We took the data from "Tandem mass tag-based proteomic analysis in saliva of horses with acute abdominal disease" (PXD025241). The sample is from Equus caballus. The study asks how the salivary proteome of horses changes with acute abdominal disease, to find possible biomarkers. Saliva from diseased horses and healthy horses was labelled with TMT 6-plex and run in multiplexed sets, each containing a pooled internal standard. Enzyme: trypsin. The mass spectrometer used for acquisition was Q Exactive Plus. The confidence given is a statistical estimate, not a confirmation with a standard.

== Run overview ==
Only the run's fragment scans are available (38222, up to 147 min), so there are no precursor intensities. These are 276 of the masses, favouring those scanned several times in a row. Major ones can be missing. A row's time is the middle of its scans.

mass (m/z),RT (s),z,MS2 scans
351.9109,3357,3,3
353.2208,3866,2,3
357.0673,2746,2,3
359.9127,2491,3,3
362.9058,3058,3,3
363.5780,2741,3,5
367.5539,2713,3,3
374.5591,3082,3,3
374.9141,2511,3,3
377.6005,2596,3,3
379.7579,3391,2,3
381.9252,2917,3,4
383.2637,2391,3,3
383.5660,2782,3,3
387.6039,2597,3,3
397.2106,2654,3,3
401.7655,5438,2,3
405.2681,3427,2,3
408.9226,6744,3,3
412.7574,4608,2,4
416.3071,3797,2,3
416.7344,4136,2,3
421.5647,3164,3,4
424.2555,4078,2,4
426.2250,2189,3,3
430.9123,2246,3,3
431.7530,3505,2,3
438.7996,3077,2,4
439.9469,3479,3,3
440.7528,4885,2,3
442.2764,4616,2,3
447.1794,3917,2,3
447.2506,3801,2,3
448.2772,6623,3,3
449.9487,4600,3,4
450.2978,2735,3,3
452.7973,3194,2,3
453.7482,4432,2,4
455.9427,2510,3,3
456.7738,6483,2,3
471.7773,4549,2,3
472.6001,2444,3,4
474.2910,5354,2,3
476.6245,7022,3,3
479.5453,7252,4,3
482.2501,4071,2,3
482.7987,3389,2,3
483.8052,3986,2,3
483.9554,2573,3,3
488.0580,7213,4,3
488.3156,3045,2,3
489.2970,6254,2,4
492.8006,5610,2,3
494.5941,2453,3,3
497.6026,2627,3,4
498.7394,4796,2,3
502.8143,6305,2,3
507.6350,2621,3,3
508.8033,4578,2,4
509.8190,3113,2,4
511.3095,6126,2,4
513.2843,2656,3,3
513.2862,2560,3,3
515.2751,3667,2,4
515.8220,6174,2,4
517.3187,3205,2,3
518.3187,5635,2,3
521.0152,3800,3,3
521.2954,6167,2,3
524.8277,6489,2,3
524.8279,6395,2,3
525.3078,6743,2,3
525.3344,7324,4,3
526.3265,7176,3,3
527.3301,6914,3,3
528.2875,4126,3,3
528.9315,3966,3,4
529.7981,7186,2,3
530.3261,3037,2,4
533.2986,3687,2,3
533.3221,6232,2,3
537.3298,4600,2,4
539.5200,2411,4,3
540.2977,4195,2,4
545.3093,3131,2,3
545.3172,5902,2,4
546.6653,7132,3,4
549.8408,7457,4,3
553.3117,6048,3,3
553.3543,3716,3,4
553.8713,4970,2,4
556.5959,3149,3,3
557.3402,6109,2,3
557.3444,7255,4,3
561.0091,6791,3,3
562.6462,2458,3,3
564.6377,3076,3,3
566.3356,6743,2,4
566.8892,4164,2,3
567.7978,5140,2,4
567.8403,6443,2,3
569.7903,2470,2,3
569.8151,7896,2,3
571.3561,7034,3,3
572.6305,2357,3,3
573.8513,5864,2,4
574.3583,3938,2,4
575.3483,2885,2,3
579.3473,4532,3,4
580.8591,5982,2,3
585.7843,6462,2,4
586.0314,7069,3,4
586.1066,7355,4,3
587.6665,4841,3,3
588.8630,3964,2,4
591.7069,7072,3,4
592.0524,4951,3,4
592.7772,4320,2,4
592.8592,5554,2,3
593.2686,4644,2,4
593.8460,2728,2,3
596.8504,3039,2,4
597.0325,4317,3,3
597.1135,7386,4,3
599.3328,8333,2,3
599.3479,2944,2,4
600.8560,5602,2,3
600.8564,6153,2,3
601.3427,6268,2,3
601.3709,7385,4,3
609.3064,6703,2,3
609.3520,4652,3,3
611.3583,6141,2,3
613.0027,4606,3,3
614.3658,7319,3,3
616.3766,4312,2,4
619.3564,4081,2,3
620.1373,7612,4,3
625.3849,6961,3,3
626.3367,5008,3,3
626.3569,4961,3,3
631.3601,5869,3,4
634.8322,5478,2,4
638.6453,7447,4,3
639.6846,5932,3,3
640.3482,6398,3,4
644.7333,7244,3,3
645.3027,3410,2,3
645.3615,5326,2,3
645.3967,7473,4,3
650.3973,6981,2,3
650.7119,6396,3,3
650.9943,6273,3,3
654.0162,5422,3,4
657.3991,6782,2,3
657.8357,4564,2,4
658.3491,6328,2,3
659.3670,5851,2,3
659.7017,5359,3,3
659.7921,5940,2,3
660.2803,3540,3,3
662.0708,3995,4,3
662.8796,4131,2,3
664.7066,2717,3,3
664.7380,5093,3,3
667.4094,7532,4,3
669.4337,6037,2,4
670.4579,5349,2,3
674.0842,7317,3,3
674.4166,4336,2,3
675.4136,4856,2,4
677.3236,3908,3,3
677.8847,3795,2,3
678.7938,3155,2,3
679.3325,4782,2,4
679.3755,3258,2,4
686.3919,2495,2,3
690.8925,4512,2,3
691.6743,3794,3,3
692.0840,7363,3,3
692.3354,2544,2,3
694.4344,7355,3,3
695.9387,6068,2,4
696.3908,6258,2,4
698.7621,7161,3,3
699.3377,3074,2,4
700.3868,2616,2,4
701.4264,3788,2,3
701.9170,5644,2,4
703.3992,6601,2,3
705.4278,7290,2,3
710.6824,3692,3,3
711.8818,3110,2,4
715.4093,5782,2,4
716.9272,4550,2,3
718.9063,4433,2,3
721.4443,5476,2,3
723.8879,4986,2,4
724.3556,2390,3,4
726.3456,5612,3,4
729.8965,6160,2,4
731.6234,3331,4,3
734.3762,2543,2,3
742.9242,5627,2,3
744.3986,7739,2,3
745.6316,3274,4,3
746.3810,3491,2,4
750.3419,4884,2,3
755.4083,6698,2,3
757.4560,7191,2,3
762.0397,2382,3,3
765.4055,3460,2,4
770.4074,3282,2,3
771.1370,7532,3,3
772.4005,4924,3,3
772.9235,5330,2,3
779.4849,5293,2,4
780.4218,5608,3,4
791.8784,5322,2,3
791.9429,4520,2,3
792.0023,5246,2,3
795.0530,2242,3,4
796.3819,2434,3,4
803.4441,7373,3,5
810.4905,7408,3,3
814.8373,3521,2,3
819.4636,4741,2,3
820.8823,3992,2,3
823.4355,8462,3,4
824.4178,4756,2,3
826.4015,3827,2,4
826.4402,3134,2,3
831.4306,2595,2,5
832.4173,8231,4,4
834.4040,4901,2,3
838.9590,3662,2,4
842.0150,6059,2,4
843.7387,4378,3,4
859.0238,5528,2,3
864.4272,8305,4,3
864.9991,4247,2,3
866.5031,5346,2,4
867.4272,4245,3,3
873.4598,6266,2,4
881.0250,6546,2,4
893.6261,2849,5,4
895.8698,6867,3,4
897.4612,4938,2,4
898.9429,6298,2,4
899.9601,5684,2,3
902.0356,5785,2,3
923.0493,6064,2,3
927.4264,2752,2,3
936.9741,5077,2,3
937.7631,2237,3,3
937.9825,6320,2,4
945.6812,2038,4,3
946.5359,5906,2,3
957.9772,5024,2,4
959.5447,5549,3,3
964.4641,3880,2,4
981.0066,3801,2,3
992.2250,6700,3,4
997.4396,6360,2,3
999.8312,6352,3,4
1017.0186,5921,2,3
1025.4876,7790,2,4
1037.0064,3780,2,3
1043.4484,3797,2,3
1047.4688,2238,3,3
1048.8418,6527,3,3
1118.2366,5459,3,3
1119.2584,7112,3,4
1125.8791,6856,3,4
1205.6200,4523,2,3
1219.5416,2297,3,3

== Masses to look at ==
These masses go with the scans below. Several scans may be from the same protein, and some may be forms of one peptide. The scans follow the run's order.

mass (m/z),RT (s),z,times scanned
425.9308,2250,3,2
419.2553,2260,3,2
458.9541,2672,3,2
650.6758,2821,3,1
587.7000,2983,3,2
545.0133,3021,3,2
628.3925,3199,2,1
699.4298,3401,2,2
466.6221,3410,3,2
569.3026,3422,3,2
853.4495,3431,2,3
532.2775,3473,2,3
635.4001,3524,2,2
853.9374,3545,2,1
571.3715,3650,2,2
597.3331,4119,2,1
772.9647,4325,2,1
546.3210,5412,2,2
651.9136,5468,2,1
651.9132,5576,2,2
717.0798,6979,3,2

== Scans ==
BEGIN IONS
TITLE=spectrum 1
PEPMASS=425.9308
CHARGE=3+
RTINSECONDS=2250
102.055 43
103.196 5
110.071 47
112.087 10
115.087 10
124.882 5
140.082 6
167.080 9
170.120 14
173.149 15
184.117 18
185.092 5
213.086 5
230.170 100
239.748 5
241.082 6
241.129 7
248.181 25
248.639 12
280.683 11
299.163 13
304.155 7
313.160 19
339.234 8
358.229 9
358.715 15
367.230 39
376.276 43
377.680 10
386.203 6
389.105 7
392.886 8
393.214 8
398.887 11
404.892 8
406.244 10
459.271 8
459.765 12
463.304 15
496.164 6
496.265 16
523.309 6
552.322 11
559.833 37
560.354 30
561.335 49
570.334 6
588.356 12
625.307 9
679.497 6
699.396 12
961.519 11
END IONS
Interpretation: [+229.1629]-QTTRPSK[+229.1629]
How sure: confident
Source protein: a variant or close relative of Immmunoglobulin lambda light chain variable region (IGL, A0A0A1E470)
Annotated peaks:
m/z 112.087: imm(R-NH3)
m/z 230.170: intact tag
m/z 280.683: y3++
m/z 358.229: b1
m/z 358.715: b4++
m/z 376.276: y1
m/z 459.271: b2
m/z 463.304: y2
m/z 560.354: y3
m/z 699.396: b4-NH3

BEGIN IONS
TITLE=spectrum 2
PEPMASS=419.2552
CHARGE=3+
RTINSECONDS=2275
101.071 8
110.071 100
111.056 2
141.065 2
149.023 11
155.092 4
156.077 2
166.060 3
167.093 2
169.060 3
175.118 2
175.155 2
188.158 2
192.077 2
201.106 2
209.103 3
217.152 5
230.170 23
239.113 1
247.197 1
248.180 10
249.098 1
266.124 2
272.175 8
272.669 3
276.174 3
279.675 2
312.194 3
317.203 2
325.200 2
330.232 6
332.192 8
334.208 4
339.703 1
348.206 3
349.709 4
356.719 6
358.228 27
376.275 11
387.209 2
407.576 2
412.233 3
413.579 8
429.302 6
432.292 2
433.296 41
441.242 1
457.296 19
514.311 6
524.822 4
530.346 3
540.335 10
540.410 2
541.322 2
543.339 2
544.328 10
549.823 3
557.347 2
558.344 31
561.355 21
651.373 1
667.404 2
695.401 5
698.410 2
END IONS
Interpretation: [+229.1629]-QVTHQGK[+229.1629]
How sure: confident
Source protein: a variant or close relative of Immmunoglobulin lambda light chain variable region (IGL, A0A0A1E470)
Annotated peaks:
m/z 101.071: imm(Q)
m/z 110.071: imm(H)
m/z 217.152: y2++
m/z 230.170: intact tag
m/z 239.113: internal TH
m/z 266.124: internal HQ
m/z 272.669: y3-NH3++
m/z 330.232: a1
m/z 348.206: b4++
m/z 349.709: y4++
m/z 358.228: b1
m/z 376.275: y1
m/z 412.233: b5++
m/z 413.579: precursor-NH3+++
m/z 429.302: a2
m/z 433.296: y2
m/z 457.296: b2
m/z 530.346: a3
m/z 540.335: b3-H2O
m/z 541.322: b3-NH3
m/z 544.328: y3-NH3
m/z 558.344: b3
m/z 561.355: y3
m/z 667.404: a4
m/z 695.401: b4
m/z 698.410: y4

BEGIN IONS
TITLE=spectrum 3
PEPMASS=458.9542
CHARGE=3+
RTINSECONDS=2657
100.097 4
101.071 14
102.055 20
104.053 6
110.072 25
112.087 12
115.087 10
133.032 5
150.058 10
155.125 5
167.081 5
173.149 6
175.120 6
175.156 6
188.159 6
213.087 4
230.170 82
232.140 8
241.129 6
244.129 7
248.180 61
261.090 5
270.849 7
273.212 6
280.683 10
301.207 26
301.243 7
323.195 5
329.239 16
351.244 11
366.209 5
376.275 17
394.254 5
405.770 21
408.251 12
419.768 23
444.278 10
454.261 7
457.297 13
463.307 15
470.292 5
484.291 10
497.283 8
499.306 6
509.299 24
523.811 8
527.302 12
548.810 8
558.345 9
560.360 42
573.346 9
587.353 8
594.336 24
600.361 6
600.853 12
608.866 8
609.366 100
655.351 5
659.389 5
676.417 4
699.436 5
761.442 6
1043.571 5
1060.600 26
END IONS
Compared with scan 1, the neutral mass is about 99.07 Da heavier. Shared peaks include that scan's y1, y2, y3 and y3++. Shifted by that mass, divided by the ion's charge: that scan's b1 to 457.297 (b2 here), b2 to 558.345 (b3 here), b4++ to 408.251 (b5++ here).
Interpretation: [+229.1629]-VQTTRPSK[+229.1629]
How sure: confident
Source protein: a variant or close relative of Immmunoglobulin lambda light chain variable region (IGL, A0A0A1E470)
Annotated peaks:
m/z 101.071: imm(Q)
m/z 112.087: imm(R-NH3)
m/z 230.170: intact tag
m/z 280.683: y3++
m/z 301.243: a1
m/z 329.239: b1
m/z 376.275: y1
m/z 408.251: b5++
m/z 457.297: b2
m/z 463.307: y2
m/z 523.811: y7++
m/z 558.345: b3
m/z 560.360: y3
m/z 659.389: b4
m/z 699.436: y4-NH3

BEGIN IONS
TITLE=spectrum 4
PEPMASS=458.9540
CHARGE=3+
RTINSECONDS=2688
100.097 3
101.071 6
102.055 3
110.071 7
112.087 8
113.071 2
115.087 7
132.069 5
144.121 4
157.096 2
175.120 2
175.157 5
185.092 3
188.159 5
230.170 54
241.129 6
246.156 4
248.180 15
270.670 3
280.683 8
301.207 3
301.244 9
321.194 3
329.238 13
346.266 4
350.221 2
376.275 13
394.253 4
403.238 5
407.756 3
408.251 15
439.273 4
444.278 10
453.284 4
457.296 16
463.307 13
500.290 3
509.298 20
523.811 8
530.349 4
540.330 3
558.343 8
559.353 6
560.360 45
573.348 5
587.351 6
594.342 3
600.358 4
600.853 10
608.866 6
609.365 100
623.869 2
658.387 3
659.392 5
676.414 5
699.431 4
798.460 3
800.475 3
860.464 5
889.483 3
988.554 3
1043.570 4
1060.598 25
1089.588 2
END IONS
The same precursor as scan 3. The peaks in common include scan 3's b3, b4, b5++, y1, y2, y3, y3++ and y7++.
Interpretation: [+229.1629]-VQTTRPSK[+229.1629]
How sure: confident
Source protein: a variant or close relative of Immmunoglobulin lambda light chain variable region (IGL, A0A0A1E470)
Annotated peaks:
m/z 101.071: imm(Q)
m/z 112.087: imm(R-NH3)
m/z 230.170: intact tag
m/z 280.683: y3++
m/z 301.244: a1
m/z 329.238: b1
m/z 350.221: y4-NH3++
m/z 376.275: y1
m/z 408.251: b5++
m/z 457.296: b2
m/z 463.307: y2
m/z 500.290: b7++
m/z 523.811: y7++
m/z 530.349: a3
m/z 540.330: b3-H2O
m/z 558.343: b3
m/z 560.360: y3
m/z 659.392: b4
m/z 699.431: y4-NH3
m/z 798.460: b5-NH3
m/z 800.475: y5-NH3

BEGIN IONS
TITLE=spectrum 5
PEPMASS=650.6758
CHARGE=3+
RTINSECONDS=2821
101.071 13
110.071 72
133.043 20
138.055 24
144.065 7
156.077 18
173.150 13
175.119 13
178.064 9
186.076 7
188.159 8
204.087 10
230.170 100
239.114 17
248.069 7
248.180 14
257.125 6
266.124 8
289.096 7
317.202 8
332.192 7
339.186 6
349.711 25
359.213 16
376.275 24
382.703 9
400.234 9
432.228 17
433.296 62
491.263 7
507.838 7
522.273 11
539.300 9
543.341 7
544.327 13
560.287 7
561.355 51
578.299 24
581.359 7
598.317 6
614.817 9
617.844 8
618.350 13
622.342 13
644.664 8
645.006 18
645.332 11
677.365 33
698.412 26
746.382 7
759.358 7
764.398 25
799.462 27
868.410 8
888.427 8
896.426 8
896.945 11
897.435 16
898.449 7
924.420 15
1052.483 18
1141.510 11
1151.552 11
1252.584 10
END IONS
Against scan 2, the neutral mass is about 694.26 Da heavier. Recurring here: that scan's y1, y2, y3, y4 and y4++. Shifted by that mass, divided by the ion's charge: that scan's b1 to 1052.483 (b8 here), b2 to 1151.552 (b9 here), b5++ to 759.358 (b12++ here).
Interpretation: [+229.1629]-SSSSVSC[+57.0215]QVTHQGK[+229.1629]
How sure: confident
Source protein: a variant or close relative of Immmunoglobulin lambda light chain variable region (IGL, A0A0A1E470)
Annotated peaks:
m/z 101.071: imm(Q)
m/z 110.071: imm(H)
m/z 133.043: imm(C(cam))
m/z 230.170: intact tag
m/z 239.114: internal TH
m/z 248.069: internal SC[+57.0215]
m/z 266.124: internal HQ
m/z 289.096: internal C[+57.0215]Q
m/z 317.202: b1
m/z 349.711: y4++
m/z 376.275: y1
m/z 400.234: y5++
m/z 433.296: y2
m/z 491.263: b3
m/z 543.341: y3-H2O
m/z 544.327: y3-NH3
m/z 560.287: b4-H2O
m/z 561.355: y3
m/z 578.299: b4
m/z 644.664: precursor-H2O+++
m/z 677.365: b5
m/z 698.412: y4
m/z 746.382: b6-H2O
m/z 759.358: b12++
m/z 764.398: b6
m/z 799.462: y5
m/z 896.426: a7
m/z 924.420: b7
m/z 1052.483: b8
m/z 1151.552: b9

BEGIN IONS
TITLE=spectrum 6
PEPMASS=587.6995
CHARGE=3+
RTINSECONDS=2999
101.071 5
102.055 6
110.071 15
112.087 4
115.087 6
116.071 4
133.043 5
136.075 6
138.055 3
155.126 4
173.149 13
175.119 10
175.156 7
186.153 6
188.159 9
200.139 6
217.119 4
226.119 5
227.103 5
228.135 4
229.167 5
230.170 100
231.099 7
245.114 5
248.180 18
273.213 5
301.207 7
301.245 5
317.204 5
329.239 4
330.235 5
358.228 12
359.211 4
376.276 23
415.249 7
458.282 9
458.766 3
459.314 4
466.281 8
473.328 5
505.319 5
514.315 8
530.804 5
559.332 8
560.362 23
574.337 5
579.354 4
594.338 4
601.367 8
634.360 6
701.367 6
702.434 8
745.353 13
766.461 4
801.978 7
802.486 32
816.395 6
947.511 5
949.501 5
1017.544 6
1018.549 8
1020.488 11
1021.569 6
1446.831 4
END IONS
Interpretation: [+229.1629]-QGVQTTK[+229.1629]PSK[+229.1629]
How sure: confident
Source protein: a variant or close relative of Immmunoglobulin lambda light chain variable region (IGL, A0A0A1E470)
Annotated peaks:
m/z 101.071: imm(Q)
m/z 230.170: intact tag
m/z 330.235: a1
m/z 358.228: b1
m/z 376.276: y1
m/z 415.249: b2
m/z 459.314: y4++
m/z 514.315: b3
m/z 560.362: y3
m/z 601.367: b7++
m/z 702.434: y9++

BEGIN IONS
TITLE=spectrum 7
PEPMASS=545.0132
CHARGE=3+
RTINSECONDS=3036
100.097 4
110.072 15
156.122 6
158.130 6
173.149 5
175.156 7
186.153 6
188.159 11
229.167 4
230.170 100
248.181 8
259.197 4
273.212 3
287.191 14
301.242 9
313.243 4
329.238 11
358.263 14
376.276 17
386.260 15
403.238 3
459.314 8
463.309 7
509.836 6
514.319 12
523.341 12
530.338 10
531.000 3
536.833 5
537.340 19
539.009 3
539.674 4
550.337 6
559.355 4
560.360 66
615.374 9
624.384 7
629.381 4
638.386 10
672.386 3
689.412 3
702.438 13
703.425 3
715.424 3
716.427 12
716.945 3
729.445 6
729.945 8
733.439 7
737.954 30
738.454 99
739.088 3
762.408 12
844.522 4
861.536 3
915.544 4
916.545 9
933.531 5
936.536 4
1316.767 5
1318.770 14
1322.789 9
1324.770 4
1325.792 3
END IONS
Against scan 6, this peptide measures about 128.06 Da lighter. Shared peaks include scan 6's y1, y3 and y4++. Shifted by that mass, divided by the ion's charge: that scan's b2 to 287.191 (b1 here), b3 to 386.260 (b2 here), b7++ to 537.340 (b6++ here).
Interpretation: [+229.1629]-GVQTTK[+229.1629]PSK[+229.1629]
How sure: confident
Source protein: a variant or close relative of Immmunoglobulin lambda light chain variable region (IGL, A0A0A1E470)
Annotated peaks:
m/z 230.170: intact tag
m/z 259.197: a1
m/z 287.191: b1
m/z 358.263: a2
m/z 376.276: y1
m/z 386.260: b2
m/z 459.314: y4++
m/z 463.309: y2
m/z 509.836: y5++
m/z 514.319: b3
m/z 537.340: b6++
m/z 539.009: precursor-H2O+++
m/z 560.360: y3
m/z 615.374: b4
m/z 624.384: y7++
m/z 629.381: b8++

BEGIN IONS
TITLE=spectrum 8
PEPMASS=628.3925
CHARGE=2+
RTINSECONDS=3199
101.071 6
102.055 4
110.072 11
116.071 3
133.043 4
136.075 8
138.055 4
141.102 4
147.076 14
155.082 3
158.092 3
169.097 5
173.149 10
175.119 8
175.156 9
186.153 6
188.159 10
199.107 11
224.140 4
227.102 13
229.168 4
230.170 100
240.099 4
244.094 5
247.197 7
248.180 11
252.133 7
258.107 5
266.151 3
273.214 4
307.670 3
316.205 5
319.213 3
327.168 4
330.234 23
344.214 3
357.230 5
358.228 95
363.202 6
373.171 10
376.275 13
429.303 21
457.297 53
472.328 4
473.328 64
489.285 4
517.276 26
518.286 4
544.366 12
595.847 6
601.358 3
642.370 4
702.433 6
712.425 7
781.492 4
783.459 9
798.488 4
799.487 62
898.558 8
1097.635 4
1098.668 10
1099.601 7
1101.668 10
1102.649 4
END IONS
Interpretation: [+229.1629]-QVPGTAPK[+229.1629]
How sure: confident
Source protein: a variant or close relative of Immmunoglobulin lambda light chain variable region (IGL, A0A0A1E470)
Annotated peaks:
m/z 101.071: imm(Q)
m/z 141.102: internal AP-CO
m/z 155.082: internal PG
m/z 169.097: internal AP
m/z 230.170: intact tag
m/z 327.168: internal PGTA
m/z 330.234: a1
m/z 358.228: b1
m/z 376.275: y1
m/z 429.303: a2
m/z 457.297: b2
m/z 473.328: y2
m/z 544.366: y3
m/z 702.433: y5
m/z 712.425: b5
m/z 783.459: b6
m/z 799.487: y6
m/z 898.558: y7

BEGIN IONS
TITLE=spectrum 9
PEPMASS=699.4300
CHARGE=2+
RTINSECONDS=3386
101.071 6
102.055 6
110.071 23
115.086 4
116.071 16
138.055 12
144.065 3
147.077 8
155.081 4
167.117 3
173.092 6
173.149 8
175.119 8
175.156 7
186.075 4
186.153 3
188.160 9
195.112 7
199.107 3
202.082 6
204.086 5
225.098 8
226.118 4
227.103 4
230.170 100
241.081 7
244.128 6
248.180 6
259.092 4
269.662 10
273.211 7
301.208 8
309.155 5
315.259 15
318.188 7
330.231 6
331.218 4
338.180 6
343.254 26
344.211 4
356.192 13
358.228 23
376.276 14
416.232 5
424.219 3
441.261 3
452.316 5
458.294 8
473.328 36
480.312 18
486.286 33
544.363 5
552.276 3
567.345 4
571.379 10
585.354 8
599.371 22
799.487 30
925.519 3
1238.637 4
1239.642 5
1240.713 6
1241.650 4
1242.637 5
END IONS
Interpretation: [+229.1629]-QQIPGTAPK[+229.1629]
How sure: probable
Could also be: [+229.1629]-QQLPGTAPK[+229.1629] (unlikely)
These differ only by I and L, which have the same mass.
Source protein: Immmunoglobulin lambda light chain variable region (IGL, A0A0A1E470)
Annotated peaks, assuming the first:
m/z 101.071: imm(Q)
m/z 230.170: intact tag
m/z 330.231: a1
m/z 358.228: b1
m/z 376.276: y1
m/z 424.219: internal PGTAP
m/z 458.294: a2
m/z 473.328: y2
m/z 486.286: b2
m/z 544.363: y3
m/z 571.379: a3
m/z 599.371: b3
m/z 799.487: y6

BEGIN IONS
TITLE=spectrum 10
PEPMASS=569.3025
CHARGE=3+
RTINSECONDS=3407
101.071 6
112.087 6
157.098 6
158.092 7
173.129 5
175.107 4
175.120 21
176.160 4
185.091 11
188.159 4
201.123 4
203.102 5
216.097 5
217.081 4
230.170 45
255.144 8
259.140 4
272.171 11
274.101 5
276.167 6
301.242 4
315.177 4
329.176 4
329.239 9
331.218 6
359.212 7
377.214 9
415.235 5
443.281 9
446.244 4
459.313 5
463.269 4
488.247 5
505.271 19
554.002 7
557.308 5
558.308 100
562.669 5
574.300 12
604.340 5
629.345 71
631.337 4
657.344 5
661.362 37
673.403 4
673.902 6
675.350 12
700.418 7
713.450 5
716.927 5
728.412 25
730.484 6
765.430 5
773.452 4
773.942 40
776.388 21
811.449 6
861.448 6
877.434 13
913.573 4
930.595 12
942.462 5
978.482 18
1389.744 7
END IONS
Interpretation: [+229.1629]-VNDAVTTDGVQTTR
How sure: confident
Source protein: Immmunoglobulin lambda light chain variable region (IGL, A0A0A1E470)
Annotated peaks:
m/z 101.071: imm(Q)
m/z 112.087: imm(R-NH3)
m/z 157.098: internal GV
m/z 158.092: y1-NH3
m/z 173.129: internal VT-CO
m/z 175.107: internal TT-CO
m/z 175.120: y1
m/z 185.091: internal TT-H2O
m/z 201.123: internal VT
m/z 203.102: internal TT
m/z 217.081: internal TD
m/z 230.170: intact tag
m/z 259.140: y2-NH3
m/z 274.101: internal TDG
m/z 276.167: y2
m/z 301.242: a1
m/z 329.239: b1
m/z 377.214: y3
m/z 443.281: b2
m/z 488.247: y4-NH3
m/z 505.271: y4
m/z 558.308: b3
m/z 604.340: y5
m/z 629.345: b4
m/z 661.362: y6
m/z 700.418: a5
m/z 728.412: b5
m/z 776.388: y7
m/z 811.449: b6-H2O
m/z 877.434: y8
m/z 978.482: y9

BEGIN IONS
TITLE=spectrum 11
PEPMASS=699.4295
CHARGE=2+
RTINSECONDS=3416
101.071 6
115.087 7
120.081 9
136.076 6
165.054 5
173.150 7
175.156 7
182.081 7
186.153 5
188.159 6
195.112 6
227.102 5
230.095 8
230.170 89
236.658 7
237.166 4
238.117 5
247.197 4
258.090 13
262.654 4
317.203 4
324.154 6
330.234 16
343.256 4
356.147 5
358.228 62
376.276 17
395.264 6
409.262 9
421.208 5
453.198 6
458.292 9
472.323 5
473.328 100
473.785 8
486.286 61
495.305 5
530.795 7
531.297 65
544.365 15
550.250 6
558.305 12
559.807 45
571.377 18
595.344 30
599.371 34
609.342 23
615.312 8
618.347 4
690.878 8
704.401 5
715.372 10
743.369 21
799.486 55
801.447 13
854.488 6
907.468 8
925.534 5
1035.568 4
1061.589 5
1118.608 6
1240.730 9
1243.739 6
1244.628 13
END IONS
The same precursor as scan 9. Recurring here: that scan's b1, b2, b3, y1, y2, y3 and y6.
Interpretation: [+229.1629]-QQIPGTAPK[+229.1629]
How sure: probable
Could also be: [+229.1629]-QQLPGTAPK[+229.1629] (unlikely)
These differ only by I and L, which have the same mass.
Source protein: Immmunoglobulin lambda light chain variable region (IGL, A0A0A1E470)
Annotated peaks, assuming the first:
m/z 101.071: imm(Q)
m/z 230.170: intact tag
m/z 330.234: a1
m/z 358.228: b1
m/z 376.276: y1
m/z 458.292: a2
m/z 473.328: y2
m/z 486.286: b2
m/z 544.365: y3
m/z 571.377: a3
m/z 599.371: b3
m/z 799.486: y6
m/z 854.488: b6
m/z 925.534: b7

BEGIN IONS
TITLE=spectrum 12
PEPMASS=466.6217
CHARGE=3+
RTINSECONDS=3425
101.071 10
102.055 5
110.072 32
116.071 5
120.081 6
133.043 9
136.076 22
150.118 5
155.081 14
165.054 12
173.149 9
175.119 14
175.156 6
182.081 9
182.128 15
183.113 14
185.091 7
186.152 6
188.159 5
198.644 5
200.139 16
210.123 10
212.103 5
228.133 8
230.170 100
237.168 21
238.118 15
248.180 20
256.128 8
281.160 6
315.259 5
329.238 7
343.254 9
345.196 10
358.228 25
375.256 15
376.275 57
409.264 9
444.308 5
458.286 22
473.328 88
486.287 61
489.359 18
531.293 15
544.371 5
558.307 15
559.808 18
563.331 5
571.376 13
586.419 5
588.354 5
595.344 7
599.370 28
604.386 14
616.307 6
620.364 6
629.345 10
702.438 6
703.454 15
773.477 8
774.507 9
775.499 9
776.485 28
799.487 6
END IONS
Same neutral mass as scan 11, at another charge and at about the same time. Recurring here: scan 11's b1, b2, b3, y1, y2 and y6.
Interpretation: [+229.1629]-QQIPGTAPK[+229.1629]
How sure: probable
Could also be: [+229.1629]-QQLPGTAPK[+229.1629] (unlikely)
These differ only by I and L, which have the same mass.
Source protein: Immmunoglobulin lambda light chain variable region (IGL, A0A0A1E470)
Annotated peaks, assuming the first:
m/z 101.071: imm(Q)
m/z 230.170: intact tag
m/z 237.168: y2++
m/z 238.118: internal PGT-H2O
m/z 256.128: internal PGT
m/z 358.228: b1
m/z 376.275: y1
m/z 473.328: y2
m/z 486.287: b2
m/z 571.376: a3
m/z 599.370: b3
m/z 702.438: y5
m/z 799.487: y6

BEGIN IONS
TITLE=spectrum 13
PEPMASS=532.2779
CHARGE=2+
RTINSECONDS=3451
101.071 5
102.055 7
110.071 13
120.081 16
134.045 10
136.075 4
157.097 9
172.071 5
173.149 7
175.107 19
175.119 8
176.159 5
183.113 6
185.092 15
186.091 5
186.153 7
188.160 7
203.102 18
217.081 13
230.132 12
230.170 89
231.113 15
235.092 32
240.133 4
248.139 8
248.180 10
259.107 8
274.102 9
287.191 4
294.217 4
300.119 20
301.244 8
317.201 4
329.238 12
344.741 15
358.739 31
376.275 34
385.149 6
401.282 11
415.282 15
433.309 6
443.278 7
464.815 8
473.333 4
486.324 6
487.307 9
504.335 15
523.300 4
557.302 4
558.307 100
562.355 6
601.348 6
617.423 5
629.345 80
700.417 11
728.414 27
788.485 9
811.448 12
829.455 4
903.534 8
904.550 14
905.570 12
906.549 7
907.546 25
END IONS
Relative to scan 10, the neutral mass is about 642.34 Da lighter. Shared peaks include that scan's b1, b2, b3, b4 and b5. Shifted by that mass: scan 10's y7 to 134.045 (y1 here), y8 to 235.092 (y2 here).
Interpretation: [+229.1629]-VNDAVTTD
How sure: confident
Source protein: Immmunoglobulin lambda light chain variable region (IGL, A0A0A1E470)
Annotated peaks:
m/z 134.045: y1
m/z 217.081: y2-H2O
m/z 230.170: intact tag
m/z 235.092: y2
m/z 301.244: a1
m/z 329.238: b1
m/z 415.282: a2
m/z 443.278: b2
m/z 558.307: b3
m/z 601.348: a4
m/z 629.345: b4
m/z 700.417: a5
m/z 728.414: b5
m/z 811.448: b6-H2O
m/z 829.455: b6

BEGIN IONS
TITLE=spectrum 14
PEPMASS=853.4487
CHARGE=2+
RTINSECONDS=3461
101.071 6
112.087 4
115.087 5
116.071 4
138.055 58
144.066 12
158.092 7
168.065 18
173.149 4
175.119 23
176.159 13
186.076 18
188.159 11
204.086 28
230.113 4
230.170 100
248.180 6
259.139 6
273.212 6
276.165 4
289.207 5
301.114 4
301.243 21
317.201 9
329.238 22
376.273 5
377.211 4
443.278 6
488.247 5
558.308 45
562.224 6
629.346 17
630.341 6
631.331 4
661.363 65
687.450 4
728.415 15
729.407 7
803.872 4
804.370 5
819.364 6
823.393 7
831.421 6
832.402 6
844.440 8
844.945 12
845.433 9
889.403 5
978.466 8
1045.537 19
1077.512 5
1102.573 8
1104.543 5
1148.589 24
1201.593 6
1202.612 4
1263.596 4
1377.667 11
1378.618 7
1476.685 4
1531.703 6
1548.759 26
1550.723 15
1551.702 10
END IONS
The same neutral mass as scan 10, at another charge. Shared peaks include scan 10's b3, b4, b5, y1, y2, y3, y6 and y9.
Interpretation: [+229.1629]-VNDAVTTDGVQTTR
How sure: confident
Source protein: Immmunoglobulin lambda light chain variable region (IGL, A0A0A1E470)
Annotated peaks:
m/z 101.071: imm(Q)
m/z 112.087: imm(R-NH3)
m/z 158.092: y1-NH3
m/z 175.119: y1
m/z 230.113: internal QT
m/z 230.170: intact tag
m/z 259.139: y2-NH3
m/z 276.165: y2
m/z 301.114: internal NDA
m/z 301.243: a1
m/z 329.238: b1
m/z 377.211: y3
m/z 443.278: b2
m/z 488.247: y4-NH3
m/z 558.308: b3
m/z 629.346: b4
m/z 661.363: y6
m/z 728.415: b5
m/z 844.440: precursor-H2O++
m/z 844.945: precursor-NH3++
m/z 978.466: y9
m/z 1045.537: b8
m/z 1102.573: b9
m/z 1148.589: y11
m/z 1263.596: y12
m/z 1377.667: y13

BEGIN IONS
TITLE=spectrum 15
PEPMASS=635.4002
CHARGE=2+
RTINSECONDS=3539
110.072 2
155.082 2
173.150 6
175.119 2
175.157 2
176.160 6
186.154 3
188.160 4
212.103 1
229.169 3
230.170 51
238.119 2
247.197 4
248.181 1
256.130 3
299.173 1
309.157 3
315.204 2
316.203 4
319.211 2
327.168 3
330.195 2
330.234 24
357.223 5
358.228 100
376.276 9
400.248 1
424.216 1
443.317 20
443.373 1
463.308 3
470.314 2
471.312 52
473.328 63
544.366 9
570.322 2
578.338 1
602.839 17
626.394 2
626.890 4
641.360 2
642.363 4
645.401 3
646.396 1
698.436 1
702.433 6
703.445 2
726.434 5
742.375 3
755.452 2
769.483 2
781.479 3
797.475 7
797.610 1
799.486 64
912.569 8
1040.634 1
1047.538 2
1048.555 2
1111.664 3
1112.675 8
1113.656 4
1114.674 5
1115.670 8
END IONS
Compared with scan 12, this peptide measures about 128.06 Da lighter. The peaks in common include that scan's b1, y1, y2, y5 and y6. Shifted by that mass: that scan's b3 to 471.312 (b2 here).
Interpretation: [+229.1629]-QIPGTAPK[+229.1629]
How sure: probable
Could also be: [+229.1629]-QLPGTAPK[+229.1629] (unlikely)
These differ only by I and L, which have the same mass.
Source protein: Immmunoglobulin lambda light chain variable region (IGL, A0A0A1E470)
Annotated peaks, assuming the first:
m/z 155.082: internal PG
m/z 230.170: intact tag
m/z 238.119: internal PGT-H2O
m/z 256.130: internal PGT
m/z 327.168: internal PGTA
m/z 330.234: a1
m/z 358.228: b1
m/z 376.276: y1
m/z 400.248: y6++
m/z 424.216: internal PGTAP
m/z 443.317: a2
m/z 471.312: b2
m/z 473.328: y2
m/z 544.366: y3
m/z 626.394: precursor-H2O++
m/z 626.890: precursor-NH3++
m/z 698.436: a5
m/z 702.433: y5
m/z 726.434: b5
m/z 781.479: y6-H2O
m/z 797.475: b6
m/z 799.486: y6
m/z 912.569: y7

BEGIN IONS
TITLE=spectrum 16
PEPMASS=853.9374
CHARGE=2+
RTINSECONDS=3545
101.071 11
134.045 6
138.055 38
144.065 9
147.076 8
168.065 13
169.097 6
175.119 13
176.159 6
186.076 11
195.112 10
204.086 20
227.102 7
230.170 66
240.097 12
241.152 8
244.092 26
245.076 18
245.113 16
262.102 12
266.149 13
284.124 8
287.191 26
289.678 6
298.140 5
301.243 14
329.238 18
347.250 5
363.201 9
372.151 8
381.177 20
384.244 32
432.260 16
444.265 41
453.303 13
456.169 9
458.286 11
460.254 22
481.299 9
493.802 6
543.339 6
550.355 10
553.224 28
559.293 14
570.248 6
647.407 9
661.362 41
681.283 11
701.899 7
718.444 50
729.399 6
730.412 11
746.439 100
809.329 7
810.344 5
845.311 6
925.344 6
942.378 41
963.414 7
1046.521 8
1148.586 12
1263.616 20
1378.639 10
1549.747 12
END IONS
Compared with scan 10, the neutral mass is about 0.97 Da heavier. The peaks in common include that scan's b1, y1 and y6. Shifted by that mass: scan 10's b2 to 444.265, b3 to 559.293, b5 to 729.399.
Interpretation: [+229.1629]-VN[+0.9840]DAVTTDGVQTTR
How sure: possible
Source protein: Immmunoglobulin lambda light chain variable region (IGL, A0A0A1E470), if the peptide is right
Annotated peaks:
m/z 101.071: imm(Q)
m/z 175.119: y1
m/z 230.170: intact tag
m/z 301.243: a1
m/z 329.238: b1
m/z 444.265: b2
m/z 559.293: b3
m/z 661.362: y6
m/z 729.399: b5
m/z 1046.521: b8
m/z 1148.586: y11
m/z 1263.616: y12
m/z 1378.639: y13

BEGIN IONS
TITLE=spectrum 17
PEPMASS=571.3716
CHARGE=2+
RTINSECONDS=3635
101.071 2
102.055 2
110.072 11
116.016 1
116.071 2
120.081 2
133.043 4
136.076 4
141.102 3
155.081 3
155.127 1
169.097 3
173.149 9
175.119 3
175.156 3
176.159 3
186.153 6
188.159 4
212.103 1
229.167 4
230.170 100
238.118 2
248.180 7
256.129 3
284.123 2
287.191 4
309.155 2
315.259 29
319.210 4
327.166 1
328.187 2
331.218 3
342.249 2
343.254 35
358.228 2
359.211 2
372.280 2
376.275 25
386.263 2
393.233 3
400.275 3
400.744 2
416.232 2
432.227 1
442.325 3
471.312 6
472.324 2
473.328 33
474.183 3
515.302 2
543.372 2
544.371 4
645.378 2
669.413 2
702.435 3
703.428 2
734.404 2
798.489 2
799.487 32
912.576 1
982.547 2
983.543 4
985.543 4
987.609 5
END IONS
Compared with scan 15, the neutral mass is about 128.06 Da lighter. Shared peaks include that scan's y1, y2, y3, y5 and y6. Shifted by that mass: that scan's b2 to 343.254 (b1 here), b6 to 669.413 (b5 here).
Interpretation: [+229.1629]-IPGTAPK[+229.1629]
How sure: probable
Could also be: [+229.1629]-LPGTAPK[+229.1629] (unlikely)
These differ only by I and L, which have the same mass.
Source protein: Immmunoglobulin lambda light chain variable region (IGL, A0A0A1E470)
Annotated peaks, assuming the first:
m/z 230.170: intact tag
m/z 238.118: internal PGT-H2O
m/z 256.129: internal PGT
m/z 315.259: a1
m/z 327.166: internal PGTA
m/z 343.254: b1
m/z 376.275: y1
m/z 473.328: y2
m/z 544.371: y3
m/z 669.413: b5
m/z 702.435: y5
m/z 799.487: y6

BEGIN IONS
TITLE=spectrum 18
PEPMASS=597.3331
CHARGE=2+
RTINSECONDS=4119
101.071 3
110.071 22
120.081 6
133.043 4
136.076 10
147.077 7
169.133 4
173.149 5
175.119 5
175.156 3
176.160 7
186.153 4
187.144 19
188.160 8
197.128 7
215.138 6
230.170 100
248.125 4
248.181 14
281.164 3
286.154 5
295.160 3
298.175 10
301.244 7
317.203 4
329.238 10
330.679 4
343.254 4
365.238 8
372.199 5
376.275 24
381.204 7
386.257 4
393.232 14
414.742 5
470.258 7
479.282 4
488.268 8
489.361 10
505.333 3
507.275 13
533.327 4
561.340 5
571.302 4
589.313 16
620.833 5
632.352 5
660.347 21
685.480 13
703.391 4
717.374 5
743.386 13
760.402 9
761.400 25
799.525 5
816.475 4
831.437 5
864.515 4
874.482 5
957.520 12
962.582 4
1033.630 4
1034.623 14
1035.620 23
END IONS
Interpretation: [+229.1629]-SGNTATLTIS
How sure: confident
Source protein: Immmunoglobulin lambda light chain variable region (IGL, A0A0A1E470)
Annotated peaks:
m/z 230.170: intact tag
m/z 317.203: b1
m/z 470.258: b3-H2O
m/z 488.268: b3
m/z 571.302: b4-H2O
m/z 589.313: b4
m/z 632.352: a5
m/z 660.347: b5
m/z 743.386: b6-H2O
m/z 761.400: b6
m/z 874.482: b7
m/z 957.520: b8-H2O

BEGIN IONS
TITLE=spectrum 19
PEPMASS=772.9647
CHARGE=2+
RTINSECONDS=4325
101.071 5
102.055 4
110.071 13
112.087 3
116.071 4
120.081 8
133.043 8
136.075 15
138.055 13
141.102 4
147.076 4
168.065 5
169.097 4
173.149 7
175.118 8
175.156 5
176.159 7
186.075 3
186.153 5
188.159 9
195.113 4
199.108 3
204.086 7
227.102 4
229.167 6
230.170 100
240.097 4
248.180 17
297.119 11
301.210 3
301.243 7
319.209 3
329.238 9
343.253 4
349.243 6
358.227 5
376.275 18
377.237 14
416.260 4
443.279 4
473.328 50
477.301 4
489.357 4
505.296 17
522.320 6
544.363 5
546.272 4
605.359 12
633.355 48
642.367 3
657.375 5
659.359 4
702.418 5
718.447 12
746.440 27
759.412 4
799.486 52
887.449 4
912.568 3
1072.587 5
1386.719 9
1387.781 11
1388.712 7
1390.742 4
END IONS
Relative to scan 9, this peptide measures about 147.07 Da heavier. Shared peaks include scan 9's y1, y2, y3 and y6. Moved by the same mass: scan 9's b1 to 505.296 (b2 here), b2 to 633.355 (b3 here), b3 to 746.440 (b4 here).
Interpretation: [+229.1629]-FQQIPGTAPK[+229.1629]
How sure: confident
Source protein: Immmunoglobulin lambda light chain variable region (IGL, A0A0A1E470)
Annotated peaks:
m/z 101.071: imm(Q)
m/z 120.081: imm(F)
m/z 230.170: intact tag
m/z 349.243: a1
m/z 376.275: y1
m/z 377.237: b1
m/z 473.328: y2
m/z 477.301: a2
m/z 505.296: b2
m/z 544.363: y3
m/z 605.359: a3
m/z 633.355: b3
m/z 718.447: a4
m/z 746.440: b4
m/z 799.486: y6
m/z 912.568: y7
m/z 1072.587: b8

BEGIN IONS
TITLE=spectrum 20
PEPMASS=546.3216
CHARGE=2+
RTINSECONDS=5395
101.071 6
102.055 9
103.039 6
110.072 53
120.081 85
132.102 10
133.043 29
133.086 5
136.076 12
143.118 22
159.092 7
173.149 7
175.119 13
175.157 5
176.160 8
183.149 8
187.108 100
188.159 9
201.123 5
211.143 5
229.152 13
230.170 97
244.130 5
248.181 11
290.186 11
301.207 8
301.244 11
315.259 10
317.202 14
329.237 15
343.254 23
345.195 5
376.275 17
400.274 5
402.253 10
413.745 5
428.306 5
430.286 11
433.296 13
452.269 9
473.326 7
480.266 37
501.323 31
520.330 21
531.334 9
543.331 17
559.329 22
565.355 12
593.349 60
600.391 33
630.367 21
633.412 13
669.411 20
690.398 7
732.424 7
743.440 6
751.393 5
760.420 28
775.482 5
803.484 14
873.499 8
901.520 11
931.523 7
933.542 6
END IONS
Interpretation: [+229.1629]-ATVVC[+57.0215]LIS
How sure: likely
Source protein: Immmunoglobulin lambda light chain variable region (IGL, A0A0A1E470), if the peptide is right
Annotated peaks:
m/z 133.043: imm(C(cam))
m/z 201.123: y2-H2O
m/z 230.170: intact tag
m/z 301.207: b1
m/z 402.253: b2
m/z 473.326: a3
m/z 501.323: b3
m/z 600.391: b4
m/z 732.424: a5
m/z 760.420: b5
m/z 873.499: b6

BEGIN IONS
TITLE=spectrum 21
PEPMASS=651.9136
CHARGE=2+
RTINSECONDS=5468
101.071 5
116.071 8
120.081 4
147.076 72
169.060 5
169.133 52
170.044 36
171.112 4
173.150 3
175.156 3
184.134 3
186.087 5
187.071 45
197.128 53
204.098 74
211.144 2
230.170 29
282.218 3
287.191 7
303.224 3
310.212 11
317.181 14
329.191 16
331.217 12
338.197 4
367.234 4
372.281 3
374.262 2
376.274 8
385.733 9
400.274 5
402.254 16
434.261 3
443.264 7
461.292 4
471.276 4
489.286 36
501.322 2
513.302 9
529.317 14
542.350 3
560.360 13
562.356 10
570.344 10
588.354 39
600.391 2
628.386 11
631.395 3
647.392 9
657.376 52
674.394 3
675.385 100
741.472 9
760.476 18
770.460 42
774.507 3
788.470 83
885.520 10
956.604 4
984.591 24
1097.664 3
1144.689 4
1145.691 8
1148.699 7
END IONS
Interpretation: [+229.1629]-GLEVIWK[+229.1629]
How sure: possible
Source protein: Immmunoglobulin lambda light chain variable region (IGL, A0A0A1E470), if the peptide is right
Annotated peaks:
m/z 230.170: intact tag
m/z 287.191: b1
m/z 372.281: a2
m/z 376.274: y1
m/z 400.274: b2
m/z 501.322: a3
m/z 529.317: b3
m/z 562.356: y2
m/z 600.391: a4
m/z 628.386: b4
m/z 741.472: b5
m/z 774.507: y4

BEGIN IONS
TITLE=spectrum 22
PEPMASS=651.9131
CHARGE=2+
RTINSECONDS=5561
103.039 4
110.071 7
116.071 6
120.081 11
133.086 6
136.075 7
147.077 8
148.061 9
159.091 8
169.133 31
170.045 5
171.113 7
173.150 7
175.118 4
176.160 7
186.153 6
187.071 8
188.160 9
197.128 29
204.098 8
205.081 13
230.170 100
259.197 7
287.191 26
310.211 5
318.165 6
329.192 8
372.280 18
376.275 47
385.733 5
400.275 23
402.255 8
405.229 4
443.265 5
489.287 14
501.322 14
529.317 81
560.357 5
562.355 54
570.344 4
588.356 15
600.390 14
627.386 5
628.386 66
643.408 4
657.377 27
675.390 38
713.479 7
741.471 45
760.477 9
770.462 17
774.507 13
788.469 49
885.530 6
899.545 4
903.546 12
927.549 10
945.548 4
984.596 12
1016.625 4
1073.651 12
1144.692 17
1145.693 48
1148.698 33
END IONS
Interpretation: [+229.1629]-GLEVIWK[+229.1629]
How sure: confident
Source protein: Immmunoglobulin lambda light chain variable region (IGL, A0A0A1E470)
Annotated peaks:
m/z 159.091: imm(W)
m/z 230.170: intact tag
m/z 259.197: a1
m/z 287.191: b1
m/z 372.280: a2
m/z 376.275: y1
m/z 400.275: b2
m/z 501.322: a3
m/z 529.317: b3
m/z 562.355: y2
m/z 600.390: a4
m/z 628.386: b4
m/z 713.479: a5
m/z 741.471: b5
m/z 774.507: y4
m/z 885.530: y5-H2O
m/z 903.546: y5
m/z 927.549: b6
m/z 1016.625: y6

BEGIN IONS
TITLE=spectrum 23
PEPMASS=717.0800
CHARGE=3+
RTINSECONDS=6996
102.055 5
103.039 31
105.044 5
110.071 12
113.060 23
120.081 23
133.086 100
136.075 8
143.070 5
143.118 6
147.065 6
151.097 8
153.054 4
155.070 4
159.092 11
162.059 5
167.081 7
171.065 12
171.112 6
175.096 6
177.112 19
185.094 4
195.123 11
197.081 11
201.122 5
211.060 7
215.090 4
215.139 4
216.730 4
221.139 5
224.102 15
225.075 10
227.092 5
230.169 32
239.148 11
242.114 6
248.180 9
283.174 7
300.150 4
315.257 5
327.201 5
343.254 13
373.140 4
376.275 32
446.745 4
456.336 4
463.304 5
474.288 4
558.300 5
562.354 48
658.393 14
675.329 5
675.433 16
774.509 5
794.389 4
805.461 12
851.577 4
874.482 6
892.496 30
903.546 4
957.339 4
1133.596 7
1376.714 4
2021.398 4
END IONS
Compared with scan 22, this peptide measures about 846.41 Da heavier. Recurring here: that scan's y1, y2, y4 and y5. Shifted by that mass: scan 22's b1 to 1133.596 (b9 here).
Interpretation: [+229.1629]-LISDFSPSGLEVIWK[+229.1629]
How sure: confident
Source protein: Immmunoglobulin lambda light chain variable region (IGL, A0A0A1E470)
Annotated peaks:
m/z 102.055: imm(E)
m/z 120.081: imm(F)
m/z 159.092: imm(W)
m/z 224.102: internal PSG-H2O
m/z 230.169: intact tag
m/z 242.114: internal PSG
m/z 315.257: a1
m/z 343.254: b1
m/z 376.275: y1
m/z 456.336: b2
m/z 562.354: y2
m/z 658.393: b4
m/z 675.433: y3
m/z 774.509: y4
m/z 805.461: b5
m/z 874.482: b6-H2O
m/z 892.496: b6
m/z 903.546: y5
m/z 1133.596: b9

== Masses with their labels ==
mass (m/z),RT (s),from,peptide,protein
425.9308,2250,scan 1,[+229.1629]-QTTRPSK[+229.1629],a variant or close relative of IGL
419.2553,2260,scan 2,[+229.1629]-QVTHQGK[+229.1629],a variant or close relative of IGL
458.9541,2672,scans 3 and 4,[+229.1629]-VQTTRPSK[+229.1629],a variant or close relative of IGL
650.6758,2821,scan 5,[+229.1629]-SSSSVSC[+57.0215]QVTHQGK[+229.1629],a variant or close relative of IGL
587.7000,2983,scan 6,[+229.1629]-QGVQTTK[+229.1629]PSK[+229.1629],a variant or close relative of IGL
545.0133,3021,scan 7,[+229.1629]-GVQTTK[+229.1629]PSK[+229.1629],a variant or close relative of IGL
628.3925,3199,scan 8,[+229.1629]-QVPGTAPK[+229.1629],a variant or close relative of IGL
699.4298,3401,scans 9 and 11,[+229.1629]-QQIPGTAPK[+229.1629],IGL
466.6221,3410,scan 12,[+229.1629]-QQIPGTAPK[+229.1629],IGL
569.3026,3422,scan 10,[+229.1629]-VNDAVTTDGVQTTR,IGL
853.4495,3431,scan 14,[+229.1629]-VNDAVTTDGVQTTR,IGL
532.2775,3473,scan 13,[+229.1629]-VNDAVTTD,IGL
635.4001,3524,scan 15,[+229.1629]-QIPGTAPK[+229.1629],IGL
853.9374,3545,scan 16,[+229.1629]-VN[+0.9840]DAVTTDGVQTTR (uncertain),"IGL, if the peptide is right"
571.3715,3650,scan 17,[+229.1629]-IPGTAPK[+229.1629],IGL
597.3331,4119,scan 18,[+229.1629]-SGNTATLTIS,IGL
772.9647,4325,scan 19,[+229.1629]-FQQIPGTAPK[+229.1629],IGL
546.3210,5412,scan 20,[+229.1629]-ATVVC[+57.0215]LIS (uncertain),"IGL, if the peptide is right"
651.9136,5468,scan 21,[+229.1629]-GLEVIWK[+229.1629] (uncertain),"IGL, if the peptide is right"
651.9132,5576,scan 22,[+229.1629]-GLEVIWK[+229.1629],IGL
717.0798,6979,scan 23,[+229.1629]-LISDFSPSGLEVIWK[+229.1629],IGL

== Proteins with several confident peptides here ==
- Scans 1, 2, 3, 4, 5, 6, 7, 8, 9, 10, 11, 12, 13, 14, 15, 17, 18, 19, 22 and 23: 16 peptides of Immmunoglobulin lambda light chain variable region (IGL, A0A0A1E470) or of its close relatives. Scans 16, 20 and 21 may belong here too.